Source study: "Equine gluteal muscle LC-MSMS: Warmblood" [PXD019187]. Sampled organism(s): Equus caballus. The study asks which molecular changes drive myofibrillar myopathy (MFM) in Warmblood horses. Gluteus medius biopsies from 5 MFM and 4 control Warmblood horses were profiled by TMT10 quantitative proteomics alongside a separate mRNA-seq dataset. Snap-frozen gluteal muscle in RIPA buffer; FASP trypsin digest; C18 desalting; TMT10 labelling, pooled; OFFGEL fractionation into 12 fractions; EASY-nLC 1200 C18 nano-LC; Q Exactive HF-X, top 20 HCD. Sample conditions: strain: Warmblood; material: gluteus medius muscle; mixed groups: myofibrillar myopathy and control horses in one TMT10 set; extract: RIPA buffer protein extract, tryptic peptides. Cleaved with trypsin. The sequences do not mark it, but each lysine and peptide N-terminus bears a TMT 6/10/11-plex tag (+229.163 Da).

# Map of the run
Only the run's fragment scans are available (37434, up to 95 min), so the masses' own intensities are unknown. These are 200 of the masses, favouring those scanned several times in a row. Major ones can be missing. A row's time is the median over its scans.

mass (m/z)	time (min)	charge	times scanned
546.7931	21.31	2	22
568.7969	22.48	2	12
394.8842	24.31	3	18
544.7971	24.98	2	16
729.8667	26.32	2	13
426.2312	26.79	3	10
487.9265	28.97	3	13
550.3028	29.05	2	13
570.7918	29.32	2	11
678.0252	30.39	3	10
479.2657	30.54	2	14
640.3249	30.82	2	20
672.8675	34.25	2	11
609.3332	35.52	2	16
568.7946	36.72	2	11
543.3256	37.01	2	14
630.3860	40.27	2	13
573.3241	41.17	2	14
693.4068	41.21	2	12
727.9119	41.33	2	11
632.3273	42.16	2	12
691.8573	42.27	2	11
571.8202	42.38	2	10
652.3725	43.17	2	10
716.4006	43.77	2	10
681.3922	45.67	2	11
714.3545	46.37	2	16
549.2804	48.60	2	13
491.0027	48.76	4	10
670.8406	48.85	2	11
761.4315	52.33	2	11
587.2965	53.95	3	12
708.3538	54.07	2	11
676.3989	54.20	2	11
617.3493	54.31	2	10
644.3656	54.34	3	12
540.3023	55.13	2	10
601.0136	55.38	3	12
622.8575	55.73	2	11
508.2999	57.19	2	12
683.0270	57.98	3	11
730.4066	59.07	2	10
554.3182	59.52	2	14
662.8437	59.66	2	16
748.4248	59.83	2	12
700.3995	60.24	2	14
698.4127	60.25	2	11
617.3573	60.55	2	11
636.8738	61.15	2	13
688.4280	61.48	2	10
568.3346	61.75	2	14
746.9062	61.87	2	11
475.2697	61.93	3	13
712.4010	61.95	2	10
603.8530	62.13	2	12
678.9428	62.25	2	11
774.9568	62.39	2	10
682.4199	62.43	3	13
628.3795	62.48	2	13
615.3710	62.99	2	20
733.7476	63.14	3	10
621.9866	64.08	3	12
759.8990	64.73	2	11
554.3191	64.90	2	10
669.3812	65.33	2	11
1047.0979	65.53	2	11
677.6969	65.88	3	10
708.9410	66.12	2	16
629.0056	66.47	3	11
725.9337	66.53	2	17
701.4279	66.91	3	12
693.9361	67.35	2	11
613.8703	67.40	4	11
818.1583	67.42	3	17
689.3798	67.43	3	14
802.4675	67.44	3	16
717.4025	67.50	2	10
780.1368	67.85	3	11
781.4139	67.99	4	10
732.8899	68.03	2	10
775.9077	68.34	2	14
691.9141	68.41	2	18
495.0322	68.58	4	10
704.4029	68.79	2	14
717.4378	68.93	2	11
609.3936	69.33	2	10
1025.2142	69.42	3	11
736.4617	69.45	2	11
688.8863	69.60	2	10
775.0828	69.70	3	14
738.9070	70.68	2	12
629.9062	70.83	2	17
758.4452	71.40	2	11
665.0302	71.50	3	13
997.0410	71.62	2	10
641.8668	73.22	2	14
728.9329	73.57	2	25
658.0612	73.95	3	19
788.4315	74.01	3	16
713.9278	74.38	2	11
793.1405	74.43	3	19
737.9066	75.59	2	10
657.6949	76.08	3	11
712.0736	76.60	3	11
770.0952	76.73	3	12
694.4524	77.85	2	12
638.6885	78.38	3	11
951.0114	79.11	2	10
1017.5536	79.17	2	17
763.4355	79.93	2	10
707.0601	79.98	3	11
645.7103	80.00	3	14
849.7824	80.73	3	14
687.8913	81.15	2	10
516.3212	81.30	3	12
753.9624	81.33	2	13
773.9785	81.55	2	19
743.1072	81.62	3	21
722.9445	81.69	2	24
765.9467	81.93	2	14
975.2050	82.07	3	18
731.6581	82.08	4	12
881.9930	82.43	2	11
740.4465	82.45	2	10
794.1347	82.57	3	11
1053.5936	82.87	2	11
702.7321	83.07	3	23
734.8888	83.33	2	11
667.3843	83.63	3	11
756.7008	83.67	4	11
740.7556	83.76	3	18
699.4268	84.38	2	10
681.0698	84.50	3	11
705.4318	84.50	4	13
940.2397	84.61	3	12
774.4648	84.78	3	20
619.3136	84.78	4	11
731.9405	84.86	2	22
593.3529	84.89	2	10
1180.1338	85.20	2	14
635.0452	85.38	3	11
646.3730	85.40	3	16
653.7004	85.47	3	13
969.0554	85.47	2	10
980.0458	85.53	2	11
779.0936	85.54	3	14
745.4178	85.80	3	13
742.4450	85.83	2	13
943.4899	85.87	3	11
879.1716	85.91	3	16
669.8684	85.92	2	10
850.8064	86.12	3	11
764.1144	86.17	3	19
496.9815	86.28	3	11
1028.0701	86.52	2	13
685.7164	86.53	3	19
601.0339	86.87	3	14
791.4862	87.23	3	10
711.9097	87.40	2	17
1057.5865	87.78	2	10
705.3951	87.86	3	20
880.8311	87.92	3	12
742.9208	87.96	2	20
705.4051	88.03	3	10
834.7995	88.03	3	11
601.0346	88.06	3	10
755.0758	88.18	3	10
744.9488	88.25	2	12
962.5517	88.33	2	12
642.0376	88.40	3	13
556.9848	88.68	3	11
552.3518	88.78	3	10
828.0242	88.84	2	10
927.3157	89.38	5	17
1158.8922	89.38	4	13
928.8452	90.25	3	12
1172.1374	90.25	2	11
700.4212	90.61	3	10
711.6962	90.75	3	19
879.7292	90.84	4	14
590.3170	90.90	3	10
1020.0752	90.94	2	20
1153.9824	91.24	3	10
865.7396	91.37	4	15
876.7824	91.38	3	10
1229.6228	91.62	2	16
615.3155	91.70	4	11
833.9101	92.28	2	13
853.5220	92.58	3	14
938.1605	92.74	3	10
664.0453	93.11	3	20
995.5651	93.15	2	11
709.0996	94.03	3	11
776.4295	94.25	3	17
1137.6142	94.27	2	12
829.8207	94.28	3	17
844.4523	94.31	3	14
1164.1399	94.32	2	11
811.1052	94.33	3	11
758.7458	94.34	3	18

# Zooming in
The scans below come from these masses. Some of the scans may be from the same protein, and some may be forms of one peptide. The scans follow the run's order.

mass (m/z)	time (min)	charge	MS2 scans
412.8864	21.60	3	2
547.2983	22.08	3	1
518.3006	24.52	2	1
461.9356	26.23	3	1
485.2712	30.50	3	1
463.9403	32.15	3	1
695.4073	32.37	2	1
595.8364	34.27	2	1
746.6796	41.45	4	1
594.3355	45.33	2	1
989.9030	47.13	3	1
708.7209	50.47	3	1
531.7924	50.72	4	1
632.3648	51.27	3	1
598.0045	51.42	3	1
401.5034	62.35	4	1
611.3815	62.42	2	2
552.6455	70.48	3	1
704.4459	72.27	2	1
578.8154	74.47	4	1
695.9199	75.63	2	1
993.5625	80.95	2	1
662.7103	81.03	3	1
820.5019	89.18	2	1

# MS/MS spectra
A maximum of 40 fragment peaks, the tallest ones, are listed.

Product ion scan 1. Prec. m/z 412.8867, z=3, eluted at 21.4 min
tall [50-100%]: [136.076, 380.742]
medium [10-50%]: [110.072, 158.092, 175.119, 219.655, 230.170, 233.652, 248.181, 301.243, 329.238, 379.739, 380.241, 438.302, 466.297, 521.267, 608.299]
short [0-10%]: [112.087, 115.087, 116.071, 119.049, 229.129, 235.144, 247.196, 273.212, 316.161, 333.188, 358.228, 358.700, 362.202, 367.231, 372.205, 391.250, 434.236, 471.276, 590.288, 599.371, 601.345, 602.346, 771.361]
Annotation: 175.119 -> y1, 333.188 -> y3, 434.236 -> y4, 521.267 -> y5, 608.299 -> y6, 771.361 -> y7, 329.238 -> b1, 466.297 -> b2, 233.652 -> b2²⁺, 358.700 -> b4²⁺, 158.092 -> y1-NH3, 229.129 -> y2-NH3, 316.161 -> y3-NH3, 590.288 -> y6-H2O, 301.243 -> a1, 438.302 -> a2, 110.072 -> immonium H, 112.087 -> immonium R-NH3, 136.076 -> immonium Y, 230.170 -> tag ion
Call: VHYSSTSAR - 0.99
Protein: Proline rich basic protein 1 (PROB1, F6PI64)

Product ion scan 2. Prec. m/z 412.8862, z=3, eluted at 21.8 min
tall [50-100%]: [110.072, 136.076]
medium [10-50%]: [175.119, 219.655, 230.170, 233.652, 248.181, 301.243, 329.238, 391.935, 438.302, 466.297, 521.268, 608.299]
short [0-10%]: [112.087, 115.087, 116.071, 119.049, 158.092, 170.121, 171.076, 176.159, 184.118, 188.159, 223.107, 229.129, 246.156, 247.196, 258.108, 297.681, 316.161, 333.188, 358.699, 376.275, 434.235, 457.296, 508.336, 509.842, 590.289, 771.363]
Same precursor as scan 1 and at about the same time. Recurring here: that scan's b2²⁺, b4²⁺, y1, y3, y4, y5, y6 and y7.
Annotation: 175.119 -> y1, 246.156 -> y2, 333.188 -> y3, 434.235 -> y4, 521.268 -> y5, 608.299 -> y6, 771.363 -> y7, 329.238 -> b1, 466.297 -> b2, 233.652 -> b2²⁺, 358.699 -> b4²⁺, 158.092 -> y1-NH3, 229.129 -> y2-NH3, 316.161 -> y3-NH3, 590.289 -> y6-H2O, 301.243 -> a1, 438.302 -> a2, 110.072 -> immonium H, 112.087 -> immonium R-NH3, 136.076 -> immonium Y, 230.170 -> tag ion
Call: VHYSSTSAR - 0.99
Protein: Proline rich basic protein 1 (PROB1, F6PI64)

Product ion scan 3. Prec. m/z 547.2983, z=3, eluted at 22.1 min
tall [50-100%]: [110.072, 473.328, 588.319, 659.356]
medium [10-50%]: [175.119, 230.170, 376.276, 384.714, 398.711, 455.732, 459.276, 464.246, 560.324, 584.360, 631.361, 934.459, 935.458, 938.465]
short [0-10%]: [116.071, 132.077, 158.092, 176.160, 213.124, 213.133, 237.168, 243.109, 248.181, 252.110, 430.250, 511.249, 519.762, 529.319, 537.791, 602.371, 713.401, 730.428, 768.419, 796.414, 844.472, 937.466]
Annotation: 376.276 -> y1, 473.328 -> y2, 237.168 -> y2²⁺, 602.371 -> y3, 730.428 -> y4, 844.472 -> y5, 459.276 -> b2, 588.319 -> b3, 659.356 -> b4, 796.414 -> b5, 398.711 -> b5²⁺, 455.732 -> b6²⁺, 519.762 -> b7²⁺, 584.360 -> y3-H2O, 713.401 -> y4-NH3, 511.249 -> b7-NH3²⁺, 560.324 -> a3, 631.361 -> a4, 768.419 -> a5, 243.109 -> internal NQ, 252.110 -> internal HN, 110.072 -> immonium H, 230.170 -> tag ion
Call: TQEAHNQEPK - 0.99
Protein: Proline rich basic protein 1 (PROB1, F6PI64)

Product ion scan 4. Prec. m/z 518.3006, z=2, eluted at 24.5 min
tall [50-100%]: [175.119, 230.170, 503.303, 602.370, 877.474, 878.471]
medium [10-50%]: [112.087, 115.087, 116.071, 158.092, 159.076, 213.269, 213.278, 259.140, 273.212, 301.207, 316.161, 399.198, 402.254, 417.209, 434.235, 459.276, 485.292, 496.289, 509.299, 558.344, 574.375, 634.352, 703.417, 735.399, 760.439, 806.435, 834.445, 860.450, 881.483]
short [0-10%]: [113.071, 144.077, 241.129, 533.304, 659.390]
Annotation: 175.119 -> y1, 434.235 -> y4, 533.304 -> y5, 634.352 -> y6, 735.399 -> y7, 301.207 -> b1, 402.254 -> b2, 503.303 -> b3, 602.370 -> b4, 703.417 -> b5, 760.439 -> b6, 158.092 -> y1-NH3, 259.140 -> y2-NH3, 316.161 -> y3-NH3, 417.209 -> y4-NH3, 485.292 -> b3-H2O, 273.212 -> a1, 574.375 -> a4, 509.299 -> prec-H2O²⁺, 159.076 -> internal TG, 112.087 -> immonium R-NH3, 230.170 -> tag ion
Call: ATTVTGTR - 0.99
Protein: Plasminogen (PLG, P80010)

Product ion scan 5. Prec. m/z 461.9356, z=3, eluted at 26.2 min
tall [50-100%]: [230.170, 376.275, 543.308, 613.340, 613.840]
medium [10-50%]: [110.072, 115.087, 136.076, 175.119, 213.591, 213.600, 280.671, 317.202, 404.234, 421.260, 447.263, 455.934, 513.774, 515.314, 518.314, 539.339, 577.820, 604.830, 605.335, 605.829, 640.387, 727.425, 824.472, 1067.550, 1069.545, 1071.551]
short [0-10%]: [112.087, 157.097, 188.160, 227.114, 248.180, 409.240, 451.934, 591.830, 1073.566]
Annotation: 376.275 -> y1, 539.339 -> y2, 640.387 -> y3, 727.425 -> y4, 824.472 -> y5, 317.202 -> b1, 404.234 -> b2, 280.671 -> b3²⁺, 543.308 -> b3-NH3, 455.934 -> prec-H2O³⁺, 112.087 -> immonium R-NH3, 136.076 -> immonium Y, 230.170 -> tag ion
Call: SSRPSTYK - 0.99
Protein: Plasminogen (PLG, P80010)

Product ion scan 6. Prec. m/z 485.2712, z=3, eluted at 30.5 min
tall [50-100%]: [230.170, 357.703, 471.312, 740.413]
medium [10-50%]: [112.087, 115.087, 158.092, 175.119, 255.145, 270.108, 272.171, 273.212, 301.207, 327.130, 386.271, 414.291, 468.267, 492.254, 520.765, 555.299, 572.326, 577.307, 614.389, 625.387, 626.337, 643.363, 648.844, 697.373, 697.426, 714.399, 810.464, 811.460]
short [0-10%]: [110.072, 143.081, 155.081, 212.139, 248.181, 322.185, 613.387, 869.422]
Annotation: 175.119 -> y1, 272.171 -> y2, 572.326 -> y5, 643.363 -> y6, 322.185 -> y6²⁺, 714.399 -> y7, 357.703 -> y7²⁺, 492.254 -> y10²⁺, 520.765 -> y11²⁺, 577.307 -> y12²⁺, 301.207 -> b1, 414.291 -> b2, 471.312 -> b3, 625.387 -> b5, 740.413 -> b6, 158.092 -> y1-NH3, 255.145 -> y2-NH3, 468.267 -> y4-NH3, 555.299 -> y5-NH3, 626.337 -> y6-NH3, 697.373 -> y7-NH3, 869.422 -> y9-NH3, 273.212 -> a1, 115.087 -> internal AA-CO, 143.081 -> internal AA, 155.081 -> internal GP, 270.108 -> internal PGD, 327.130 -> internal GPGD, 112.087 -> immonium R-NH3, 230.170 -> tag ion
Call: ALGPGDAASGRPR - 0.99
Protein: Proline rich basic protein 1 (PROB1, F6PI64)

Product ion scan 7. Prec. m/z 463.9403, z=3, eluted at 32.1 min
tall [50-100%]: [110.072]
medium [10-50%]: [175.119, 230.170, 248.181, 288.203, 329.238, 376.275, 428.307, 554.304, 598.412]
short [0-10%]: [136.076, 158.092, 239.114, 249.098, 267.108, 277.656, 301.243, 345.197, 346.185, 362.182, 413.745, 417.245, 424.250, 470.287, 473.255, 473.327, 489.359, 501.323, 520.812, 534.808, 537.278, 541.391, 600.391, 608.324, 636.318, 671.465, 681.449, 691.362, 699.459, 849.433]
Annotation: 175.119 -> y1, 288.203 -> y2, 417.245 -> y3, 554.304 -> y4, 277.656 -> y4²⁺, 691.362 -> y5, 346.185 -> y5²⁺, 849.433 -> y7, 329.238 -> b1, 428.307 -> b2, 541.391 -> b3, 598.412 -> b4, 699.459 -> b5, 158.092 -> y1-NH3, 537.278 -> y4-NH3, 681.449 -> b5-H2O, 301.243 -> a1, 671.465 -> a5, 239.114 -> internal TH, 249.098 -> internal HE-H2O, 267.108 -> internal HE, 110.072 -> immonium H, 230.170 -> tag ion
Call: VVLGTHHELR - 0.99
Protein: Plasminogen (PLG, P80010)

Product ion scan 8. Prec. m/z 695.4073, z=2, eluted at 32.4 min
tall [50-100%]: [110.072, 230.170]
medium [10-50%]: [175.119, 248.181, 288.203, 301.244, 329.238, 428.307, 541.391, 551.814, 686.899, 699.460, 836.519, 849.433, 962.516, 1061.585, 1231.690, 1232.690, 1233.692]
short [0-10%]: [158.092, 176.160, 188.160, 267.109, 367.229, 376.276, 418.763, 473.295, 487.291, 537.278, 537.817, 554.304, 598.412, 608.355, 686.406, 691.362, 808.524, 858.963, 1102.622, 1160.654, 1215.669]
The same neutral mass as scan 7, at another charge and at about the same time. The peaks in common include that scan's b3, b4, b5, y1, y2, y4, y5 and y7.
Annotation: 175.119 -> y1, 288.203 -> y2, 554.304 -> y4, 691.362 -> y5, 849.433 -> y7, 962.516 -> y8, 1061.585 -> y9, 329.238 -> b1, 428.307 -> b2, 541.391 -> b3, 598.412 -> b4, 699.460 -> b5, 836.519 -> b6, 418.763 -> b6²⁺, 487.291 -> b7²⁺, 1102.622 -> b8, 551.814 -> b8²⁺, 608.355 -> b9²⁺, 158.092 -> y1-NH3, 537.278 -> y4-NH3, 301.244 -> a1, 808.524 -> a6, 686.406 -> prec-H2O²⁺, 686.899 -> prec-NH3²⁺, 267.109 -> internal HE, 110.072 -> immonium H, 230.170 -> tag ion
Call: VVLGTHHELR - 0.99
Protein: Plasminogen (PLG, P80010)

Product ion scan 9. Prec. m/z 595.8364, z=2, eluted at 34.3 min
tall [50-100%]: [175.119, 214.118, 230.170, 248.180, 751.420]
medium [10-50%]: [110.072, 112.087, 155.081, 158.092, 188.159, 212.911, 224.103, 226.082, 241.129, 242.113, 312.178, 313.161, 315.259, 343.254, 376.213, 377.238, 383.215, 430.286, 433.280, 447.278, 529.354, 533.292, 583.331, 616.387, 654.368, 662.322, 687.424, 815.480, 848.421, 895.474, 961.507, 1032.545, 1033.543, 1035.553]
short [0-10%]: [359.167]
Annotation: 175.119 -> y1, 662.322 -> y6, 848.421 -> y8, 343.254 -> b1, 430.286 -> b2, 529.354 -> b3, 616.387 -> b4, 687.424 -> b5, 815.480 -> b6, 158.092 -> y1-NH3, 359.167 -> y3-NH3, 315.259 -> a1, 112.087 -> immonium R-NH3, 230.170 -> tag ion
Call: LSVSAQNSR - 0.99
Protein: Proline rich basic protein 1 (PROB1, F6PI64)

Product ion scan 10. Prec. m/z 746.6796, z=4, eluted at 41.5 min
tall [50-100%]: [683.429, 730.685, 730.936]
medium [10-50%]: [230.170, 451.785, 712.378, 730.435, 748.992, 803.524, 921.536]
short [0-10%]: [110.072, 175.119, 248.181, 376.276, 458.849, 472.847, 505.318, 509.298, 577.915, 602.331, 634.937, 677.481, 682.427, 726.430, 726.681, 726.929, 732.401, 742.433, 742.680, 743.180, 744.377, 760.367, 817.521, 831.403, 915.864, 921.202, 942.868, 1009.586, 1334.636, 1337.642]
Annotation: 376.276 -> y1, 505.318 -> y2, 451.785 -> y5²⁺, 509.298 -> y6²⁺, 602.331 -> y8²⁺, 744.377 -> y10²⁺, 472.847 -> b2²⁺, 577.915 -> b4²⁺, 634.937 -> b5²⁺, 748.992 -> b7²⁺, 817.521 -> b8²⁺, 712.378 -> y10-CH4SO²⁺, 730.685 -> prec-CH4SO⁴⁺, 742.433 -> prec-NH3⁴⁺, 110.072 -> immonium H, 230.170 -> tag ion, 730.936 -> prec-CH4SO⁴⁺ isotope, 742.680 -> prec-NH3⁴⁺ isotope
Call: KKPLNIDHM[+15.9949]GEDQLREK - 0.99
Protein: Troponin T, slow skeletal muscle (TNNT1, A0A5F5PEL3)

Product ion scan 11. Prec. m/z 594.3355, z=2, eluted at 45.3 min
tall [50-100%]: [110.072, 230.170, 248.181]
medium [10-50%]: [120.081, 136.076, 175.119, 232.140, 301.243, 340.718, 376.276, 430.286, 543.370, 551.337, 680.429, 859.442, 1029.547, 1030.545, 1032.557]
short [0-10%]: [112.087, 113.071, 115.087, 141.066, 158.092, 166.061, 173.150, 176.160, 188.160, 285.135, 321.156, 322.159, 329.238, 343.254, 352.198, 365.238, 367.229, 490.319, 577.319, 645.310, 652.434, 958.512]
Annotation: 175.119 -> y1, 232.140 -> y2, 645.310 -> y5, 859.442 -> y7, 329.238 -> b1, 430.286 -> b2, 543.370 -> b3, 680.429 -> b4, 340.718 -> b4²⁺, 158.092 -> y1-NH3, 301.243 -> a1, 652.434 -> a4, 285.135 -> internal HF, 352.198 -> internal TLH, 110.072 -> immonium H, 112.087 -> immonium R-NH3, 120.081 -> immonium F, 230.170 -> tag ion
Call: VTLHFEGR - 0.99
Protein: Protein-glutamine gamma-glutamyltransferase 2 (TGM2, A0A9L0SSX2)

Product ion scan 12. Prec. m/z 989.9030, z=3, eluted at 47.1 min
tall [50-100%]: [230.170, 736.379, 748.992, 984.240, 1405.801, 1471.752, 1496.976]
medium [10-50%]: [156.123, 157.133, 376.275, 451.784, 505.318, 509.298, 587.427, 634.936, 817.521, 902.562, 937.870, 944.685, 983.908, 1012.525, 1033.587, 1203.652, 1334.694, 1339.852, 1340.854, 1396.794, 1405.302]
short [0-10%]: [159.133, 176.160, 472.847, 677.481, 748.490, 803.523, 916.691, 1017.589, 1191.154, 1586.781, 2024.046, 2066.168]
Relative to scan 10, this peptide measures about 16.00 Da lighter. Recurring here: that scan's b2²⁺, b5²⁺, b7²⁺, b8²⁺, y1, y2, y5²⁺ and y6²⁺. Shifted by that mass, divided by the ion's charge: that scan's y10²⁺ to 736.379.
Annotation: 376.275 -> y1, 505.318 -> y2, 902.562 -> y5, 451.784 -> y5²⁺, 1017.589 -> y6, 509.298 -> y6²⁺, 1203.652 -> y8, 1334.694 -> y9, 1471.752 -> y10, 736.379 -> y10²⁺, 1586.781 -> y11, 2024.046 -> y15, 1012.525 -> y15²⁺, 1191.154 -> y16²⁺, 587.427 -> b1, 944.685 -> b2, 472.847 -> b2²⁺, 634.936 -> b5²⁺, 1496.976 -> b7, 748.992 -> b7²⁺, 817.521 -> b8²⁺, 2066.168 -> b12, 1033.587 -> b12²⁺, 916.691 -> a2, 983.908 -> prec-H2O³⁺, 984.240 -> prec-NH3³⁺, 230.170 -> tag ion
Call: KKPLNIDHMGEDQLREK - 0.99
Protein: Troponin T, slow skeletal muscle (TNNT1, A0A5F5PEL3)

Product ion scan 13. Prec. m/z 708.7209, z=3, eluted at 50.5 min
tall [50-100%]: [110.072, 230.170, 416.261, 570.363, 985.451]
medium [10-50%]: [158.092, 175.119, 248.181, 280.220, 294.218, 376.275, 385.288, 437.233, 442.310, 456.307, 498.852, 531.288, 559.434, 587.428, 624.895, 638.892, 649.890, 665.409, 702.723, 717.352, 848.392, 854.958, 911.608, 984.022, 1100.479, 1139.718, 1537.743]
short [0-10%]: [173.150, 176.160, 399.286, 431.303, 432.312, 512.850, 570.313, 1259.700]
Annotation: 175.119 -> y1, 416.261 -> y3, 531.288 -> y4, 717.352 -> y6, 848.392 -> y7, 985.451 -> y8, 1100.479 -> y9, 1537.743 -> y13, 587.428 -> b1, 294.218 -> b1²⁺, 399.286 -> b3²⁺, 911.608 -> b4, 456.307 -> b4²⁺, 512.850 -> b5²⁺, 1139.718 -> b6, 570.363 -> b6²⁺, 638.892 -> b7²⁺, 854.958 -> b11²⁺, 158.092 -> y1-NH3, 559.434 -> a1, 702.723 -> prec-H2O³⁺, 110.072 -> immonium H, 230.170 -> tag ion
Call: KPLNIDHMGEDQLR - 0.99
Protein: Troponin T, slow skeletal muscle (TNNT1, A0A5F5PEL3)

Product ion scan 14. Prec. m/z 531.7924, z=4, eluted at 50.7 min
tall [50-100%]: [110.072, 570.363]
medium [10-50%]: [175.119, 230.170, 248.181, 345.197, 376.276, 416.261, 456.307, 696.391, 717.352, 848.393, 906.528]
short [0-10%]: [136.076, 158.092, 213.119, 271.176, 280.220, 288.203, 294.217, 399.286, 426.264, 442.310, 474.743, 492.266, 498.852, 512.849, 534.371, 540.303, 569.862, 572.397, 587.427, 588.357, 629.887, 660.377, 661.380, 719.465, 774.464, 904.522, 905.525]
Same neutral mass as scan 13, in a different charge state and at about the same time. Recurring here: scan 13's b3²⁺, b4²⁺, b5²⁺, b6²⁺, y1, y3, y6 and y7.
Annotation: 175.119 -> y1, 288.203 -> y2, 416.261 -> y3, 717.352 -> y6, 848.393 -> y7, 587.427 -> b1, 294.217 -> b1²⁺, 399.286 -> b3²⁺, 456.307 -> b4²⁺, 512.849 -> b5²⁺, 570.363 -> b6²⁺, 426.264 -> b7³⁺, 158.092 -> y1-NH3, 271.176 -> y2-NH3, 629.887 -> b7-H2O²⁺, 110.072 -> immonium H, 230.170 -> tag ion
Call: KPLNIDHMGEDQLR - 0.99
Protein: Troponin T, slow skeletal muscle (TNNT1, A0A5F5PEL3)

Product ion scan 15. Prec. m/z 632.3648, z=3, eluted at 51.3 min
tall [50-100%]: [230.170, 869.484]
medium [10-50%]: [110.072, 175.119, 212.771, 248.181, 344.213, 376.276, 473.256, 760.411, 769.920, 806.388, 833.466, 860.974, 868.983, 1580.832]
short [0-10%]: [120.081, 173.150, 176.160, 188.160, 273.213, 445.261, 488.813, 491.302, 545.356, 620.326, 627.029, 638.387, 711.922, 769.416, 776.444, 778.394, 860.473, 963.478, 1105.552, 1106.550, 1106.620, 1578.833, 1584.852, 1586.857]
Annotation: 376.276 -> y1, 491.302 -> y2, 488.813 -> y4²⁺, 545.356 -> y5²⁺, 638.387 -> y7²⁺, 711.922 -> y8²⁺, 776.444 -> y9²⁺, 344.213 -> b1, 473.256 -> b2, 620.326 -> b3, 806.388 -> b5, 760.411 -> b9²⁺, 445.261 -> a2, 778.394 -> a5, 120.081 -> immonium F, 230.170 -> tag ion
Call: NEFGEIQKDK - 0.99
Protein: Protein-glutamine gamma-glutamyltransferase 2 (TGM2, A0A9L0SSX2)

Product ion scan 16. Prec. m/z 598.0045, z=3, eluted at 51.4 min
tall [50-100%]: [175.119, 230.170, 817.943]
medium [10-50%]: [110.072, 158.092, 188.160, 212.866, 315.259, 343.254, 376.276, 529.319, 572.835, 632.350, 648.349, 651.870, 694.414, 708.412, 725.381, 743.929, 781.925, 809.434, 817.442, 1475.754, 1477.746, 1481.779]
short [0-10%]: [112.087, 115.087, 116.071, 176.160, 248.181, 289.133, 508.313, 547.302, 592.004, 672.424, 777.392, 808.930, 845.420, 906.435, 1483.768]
Annotation: 175.119 -> y1, 547.302 -> y5, 648.349 -> y6, 777.392 -> y7, 906.435 -> y8, 632.350 -> y9²⁺, 725.381 -> y11²⁺, 343.254 -> b1, 529.319 -> b3, 508.313 -> b5²⁺, 572.835 -> b6²⁺, 651.870 -> b8²⁺, 708.412 -> b9²⁺, 743.929 -> b10²⁺, 158.092 -> y1-NH3, 289.133 -> y2-NH3, 315.259 -> a1, 592.004 -> prec-H2O³⁺, 112.087 -> immonium R-NH3, 230.170 -> tag ion
Call: LADKEETGIAMR - 0.99
Protein: Protein-glutamine gamma-glutamyltransferase 2 (TGM2, A0A9L0SSX2)

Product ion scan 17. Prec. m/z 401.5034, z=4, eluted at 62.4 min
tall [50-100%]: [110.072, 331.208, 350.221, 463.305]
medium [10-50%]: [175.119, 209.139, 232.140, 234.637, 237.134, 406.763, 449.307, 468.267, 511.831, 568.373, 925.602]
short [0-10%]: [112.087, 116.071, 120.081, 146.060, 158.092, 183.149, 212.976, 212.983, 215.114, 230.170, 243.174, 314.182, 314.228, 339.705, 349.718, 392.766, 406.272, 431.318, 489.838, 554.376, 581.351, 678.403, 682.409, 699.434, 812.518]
Annotation: 175.119 -> y1, 232.140 -> y2, 331.208 -> y3, 468.267 -> y4, 234.637 -> y4²⁺, 581.351 -> y5, 678.403 -> y6, 339.705 -> y6²⁺, 243.174 -> b2²⁺, 699.434 -> b4, 350.221 -> b4²⁺, 812.518 -> b5, 406.763 -> b5²⁺, 925.602 -> b6, 463.305 -> b6²⁺, 511.831 -> b7²⁺, 568.373 -> b8²⁺, 158.092 -> y1-NH3, 215.114 -> y2-NH3, 314.182 -> y3-NH3, 682.409 -> b4-NH3, 209.139 -> internal HV-CO, 237.134 -> internal HV, 110.072 -> immonium H, 112.087 -> immonium R-NH3, 230.170 -> tag ion
Call: VRVDLLPLHVGR - 0.99
Protein: Protein-glutamine gamma-glutamyltransferase 2 (TGM2, A0A9L0SSX2)

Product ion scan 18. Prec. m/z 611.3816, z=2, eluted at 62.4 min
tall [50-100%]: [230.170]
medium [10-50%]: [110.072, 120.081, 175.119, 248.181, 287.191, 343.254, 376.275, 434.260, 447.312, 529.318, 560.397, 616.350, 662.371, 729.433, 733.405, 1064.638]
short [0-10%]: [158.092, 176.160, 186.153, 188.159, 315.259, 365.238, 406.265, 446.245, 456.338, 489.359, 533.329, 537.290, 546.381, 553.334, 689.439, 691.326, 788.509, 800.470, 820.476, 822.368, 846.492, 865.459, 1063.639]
Annotation: 376.275 -> y1, 489.359 -> y2, 560.397 -> y3, 689.439 -> y4, 788.509 -> y5, 287.191 -> b1, 434.260 -> b2, 533.329 -> b3, 662.371 -> b4, 733.405 -> b5, 846.492 -> b6, 406.265 -> a2, 120.081 -> immonium F, 230.170 -> tag ion
Call: GFVEALK - 0.99
Protein: Probable D-lactate dehydrogenase, mitochondrial (LDHD, F6QED3)

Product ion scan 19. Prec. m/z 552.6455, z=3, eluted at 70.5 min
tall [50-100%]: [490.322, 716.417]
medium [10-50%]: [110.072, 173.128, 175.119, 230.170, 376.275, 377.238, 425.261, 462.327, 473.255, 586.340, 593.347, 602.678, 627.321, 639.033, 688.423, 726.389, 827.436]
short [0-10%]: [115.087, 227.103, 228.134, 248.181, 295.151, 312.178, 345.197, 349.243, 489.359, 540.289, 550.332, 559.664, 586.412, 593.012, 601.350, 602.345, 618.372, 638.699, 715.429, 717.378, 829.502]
Annotation: 175.119 -> y1, 312.178 -> y2, 425.261 -> y3, 540.289 -> y4, 627.321 -> y5, 726.389 -> y6, 827.436 -> y7, 377.238 -> b1, 490.322 -> b2, 716.417 -> b4, 829.502 -> b5, 295.151 -> y2-NH3, 349.243 -> a1, 462.327 -> a2, 688.423 -> a4, 227.103 -> internal PE, 110.072 -> immonium H, 230.170 -> tag ion
Call: FIPEITVSDIHR - 0.99
Protein: L-2-hydroxyglutarate dehydrogenase, mitochondrial (L2HGDH, A0A9L0R891)

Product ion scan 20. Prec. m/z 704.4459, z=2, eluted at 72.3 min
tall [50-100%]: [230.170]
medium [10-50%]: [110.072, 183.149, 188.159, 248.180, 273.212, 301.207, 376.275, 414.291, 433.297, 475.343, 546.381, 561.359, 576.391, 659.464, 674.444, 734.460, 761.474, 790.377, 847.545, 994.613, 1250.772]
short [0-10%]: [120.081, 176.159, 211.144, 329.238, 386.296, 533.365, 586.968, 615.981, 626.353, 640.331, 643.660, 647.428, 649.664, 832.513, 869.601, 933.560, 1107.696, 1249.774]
Annotation: 376.275 -> y1, 475.343 -> y2, 576.391 -> y3, 647.428 -> y4, 734.460 -> y5, 847.545 -> y6, 994.613 -> y7, 1107.696 -> y8, 301.207 -> b1, 414.291 -> b2, 561.359 -> b3, 674.444 -> b4, 761.474 -> b5, 832.513 -> b6, 933.560 -> b7, 273.212 -> a1, 386.296 -> a2, 533.365 -> a3, 120.081 -> immonium F, 230.170 -> tag ion
Call: ALFLSATVK - 0.99
Protein: L-2-hydroxyglutarate dehydrogenase, mitochondrial (L2HGDH, A0A9L0R891)

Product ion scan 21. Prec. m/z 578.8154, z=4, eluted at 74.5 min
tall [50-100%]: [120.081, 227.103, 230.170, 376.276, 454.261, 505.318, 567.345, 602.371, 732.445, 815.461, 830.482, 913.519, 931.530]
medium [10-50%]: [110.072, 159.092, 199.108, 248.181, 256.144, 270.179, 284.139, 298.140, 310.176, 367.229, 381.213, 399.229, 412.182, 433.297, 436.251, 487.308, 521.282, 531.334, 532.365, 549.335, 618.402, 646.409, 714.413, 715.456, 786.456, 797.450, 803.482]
Annotation: 376.276 -> y1, 505.318 -> y2, 618.402 -> y3, 732.445 -> y4, 803.482 -> y5, 367.229 -> b1, 454.261 -> b2, 567.345 -> b3, 714.413 -> b4, 815.461 -> b5, 521.282 -> b7²⁺, 487.308 -> y2-H2O, 786.456 -> y5-NH3, 436.251 -> b2-H2O, 549.335 -> b3-H2O, 797.450 -> b5-H2O, 399.229 -> b5-H2O²⁺, 199.108 -> internal TP, 227.103 -> internal PE, 256.144 -> internal PW-CO, 284.139 -> internal PW, 298.140 -> internal PEA, 412.182 -> internal PEAN, 110.072 -> immonium H, 120.081 -> immonium F, 159.092 -> immonium W, 230.170 -> tag ion
Call: HSIFTPEANPWANLEK - 0.99
Protein: Plasminogen (PLG, P80010)

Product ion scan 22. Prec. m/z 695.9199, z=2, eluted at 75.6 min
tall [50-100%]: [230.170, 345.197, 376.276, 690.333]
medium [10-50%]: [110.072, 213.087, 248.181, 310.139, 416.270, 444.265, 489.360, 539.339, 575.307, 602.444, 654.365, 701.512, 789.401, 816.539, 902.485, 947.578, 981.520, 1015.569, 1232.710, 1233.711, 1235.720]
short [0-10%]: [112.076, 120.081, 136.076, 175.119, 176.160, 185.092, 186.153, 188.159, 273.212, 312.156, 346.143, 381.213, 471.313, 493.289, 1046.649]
Annotation: 376.276 -> y1, 489.360 -> y2, 602.444 -> y3, 701.512 -> y4, 816.539 -> y5, 947.578 -> y6, 1046.649 -> y7, 345.197 -> b1, 444.265 -> b2, 575.307 -> b3, 690.333 -> b4, 789.401 -> b5, 902.485 -> b6, 1015.569 -> b7, 416.270 -> a2, 346.143 -> internal VMD, 230.170 -> tag ion
Call: DVMDVIIK - 0.99
Protein: L-2-hydroxyglutarate dehydrogenase, mitochondrial (L2HGDH, A0A9L0R891)

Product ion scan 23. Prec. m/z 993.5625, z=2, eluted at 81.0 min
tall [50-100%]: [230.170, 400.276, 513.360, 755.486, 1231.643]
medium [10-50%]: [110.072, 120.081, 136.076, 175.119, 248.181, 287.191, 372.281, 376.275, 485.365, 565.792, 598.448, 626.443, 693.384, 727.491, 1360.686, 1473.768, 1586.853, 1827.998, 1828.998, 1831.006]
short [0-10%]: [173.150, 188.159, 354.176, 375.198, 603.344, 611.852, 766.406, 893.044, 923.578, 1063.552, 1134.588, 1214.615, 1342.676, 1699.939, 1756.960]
Annotation: 175.119 -> y1, 375.198 -> y3, 1063.552 -> y9, 1134.588 -> y10, 1231.643 -> y11, 1360.686 -> y12, 1473.768 -> y13, 1586.853 -> y14, 1699.939 -> y15, 287.191 -> b1, 400.276 -> b2, 513.360 -> b3, 626.443 -> b4, 755.486 -> b5, 923.578 -> b7, 1214.615 -> y11-NH3, 1342.676 -> y12-H2O, 372.281 -> a2, 485.365 -> a3, 598.448 -> a4, 727.491 -> a5, 354.176 -> internal PAAN, 136.076 -> immonium Y, 230.170 -> tag ion
Call: GLLIEPAANNYLLAER - 0.99
Protein: Protein-glutamine gamma-glutamyltransferase 2 (TGM2, A0A9L0SSX2)

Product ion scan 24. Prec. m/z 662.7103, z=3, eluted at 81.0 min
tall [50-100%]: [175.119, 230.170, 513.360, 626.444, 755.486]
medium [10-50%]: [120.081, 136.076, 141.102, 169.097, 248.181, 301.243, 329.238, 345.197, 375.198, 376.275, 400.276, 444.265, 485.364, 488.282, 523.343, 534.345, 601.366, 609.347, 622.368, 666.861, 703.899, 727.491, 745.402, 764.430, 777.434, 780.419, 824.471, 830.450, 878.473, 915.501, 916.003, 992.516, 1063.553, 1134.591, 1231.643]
Same neutral mass as scan 23, at another charge and at about the same time. Recurring here: scan 23's b3, b4, b5, y1, y3, y9, y10 and y11.
Annotation: 175.119 -> y1, 375.198 -> y3, 488.282 -> y4, 601.366 -> y5, 764.430 -> y6, 878.473 -> y7, 992.516 -> y8, 1063.553 -> y9, 1134.591 -> y10, 1231.643 -> y11, 400.276 -> b2, 513.360 -> b3, 626.444 -> b4, 755.486 -> b5, 485.364 -> a3, 727.491 -> a5, 141.102 -> internal PA-CO, 169.097 -> internal PA, 136.076 -> immonium Y, 230.170 -> tag ion
Call: GLLIEPAANNYLLAER - 0.99
Protein: Protein-glutamine gamma-glutamyltransferase 2 (TGM2, A0A9L0SSX2)

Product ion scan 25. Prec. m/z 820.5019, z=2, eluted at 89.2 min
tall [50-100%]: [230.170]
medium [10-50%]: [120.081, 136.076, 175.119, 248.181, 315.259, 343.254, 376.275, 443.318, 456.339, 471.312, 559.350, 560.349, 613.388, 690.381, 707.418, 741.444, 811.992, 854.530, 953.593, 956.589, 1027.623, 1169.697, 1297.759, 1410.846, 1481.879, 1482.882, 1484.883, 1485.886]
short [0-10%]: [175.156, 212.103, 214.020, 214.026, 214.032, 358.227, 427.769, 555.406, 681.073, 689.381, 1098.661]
Annotation: 175.119 -> y1, 559.350 -> y5, 956.589 -> y9, 1027.623 -> y10, 1098.661 -> y11, 1169.697 -> y12, 1297.759 -> y13, 343.254 -> b1, 471.312 -> b2, 613.388 -> b4, 741.444 -> b6, 854.530 -> b7, 953.593 -> b8, 315.259 -> a1, 443.318 -> a2, 811.992 -> prec-NH3²⁺, 230.170 -> tag ion
Call: LQAAAGLVQTVLAR - 0.99
Protein: Proline rich basic protein 1 (PROB1, F6PI64)

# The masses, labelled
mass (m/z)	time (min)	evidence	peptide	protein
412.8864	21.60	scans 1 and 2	VHYSSTSAR	PROB1
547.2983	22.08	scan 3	TQEAHNQEPK	PROB1
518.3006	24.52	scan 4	ATTVTGTR	PLG
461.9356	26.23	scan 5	SSRPSTYK	PLG
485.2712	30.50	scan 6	ALGPGDAASGRPR	PROB1
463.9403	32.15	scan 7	VVLGTHHELR	PLG
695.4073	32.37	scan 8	VVLGTHHELR	PLG
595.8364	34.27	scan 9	LSVSAQNSR	PROB1
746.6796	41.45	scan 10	KKPLNIDHM[+15.9949]GEDQLREK	TNNT1
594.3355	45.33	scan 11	VTLHFEGR	TGM2
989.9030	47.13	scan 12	KKPLNIDHMGEDQLREK	TNNT1
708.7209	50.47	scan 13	KPLNIDHMGEDQLR	TNNT1
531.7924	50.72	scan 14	KPLNIDHMGEDQLR	TNNT1
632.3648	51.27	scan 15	NEFGEIQKDK	TGM2
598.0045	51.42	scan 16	LADKEETGIAMR	TGM2
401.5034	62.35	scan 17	VRVDLLPLHVGR	TGM2
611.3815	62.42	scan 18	GFVEALK	LDHD
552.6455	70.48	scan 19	FIPEITVSDIHR	L2HGDH
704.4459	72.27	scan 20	ALFLSATVK	L2HGDH
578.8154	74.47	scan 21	HSIFTPEANPWANLEK	PLG
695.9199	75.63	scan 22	DVMDVIIK	L2HGDH
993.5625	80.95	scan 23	GLLIEPAANNYLLAER	TGM2
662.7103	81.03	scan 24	GLLIEPAANNYLLAER	TGM2
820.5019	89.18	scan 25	LQAAAGLVQTVLAR	PROB1

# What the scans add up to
- Scans 1, 2, 3, 6, 9 and 25: 5 peptides of Proline rich basic protein 1 (PROB1, F6PI64). These scans cover residues 71-79, 240-253, 299-307, 347-356 and 607-619 of its 1019 residues.
- Scans 4, 5, 7, 8 and 21: 4 peptides of Plasminogen (PLG, P80010). These scans cover residues 22-29, 41-56 and 155-172 of its 338 residues.
- Scans 10, 12, 13 and 14: 2 peptides of Troponin T, slow skeletal muscle (TNNT1, A0A5F5PEL3). These scans cover residues 181-197 of its 253 residues.
- Scans 11, 15, 16, 17, 23 and 24: 5 peptides of Protein-glutamine gamma-glutamyltransferase 2 (TGM2, A0A9L0SSX2). These scans cover residues 41-48, 237-246, 384-395, 484-499 and 569-580 of its 606 residues.
- Scans 19, 20 and 22: 3 peptides of L-2-hydroxyglutarate dehydrogenase, mitochondrial (L2HGDH, A0A9L0R891). These scans cover residues 542-549, 570-578 and 583-594 of its 658 residues.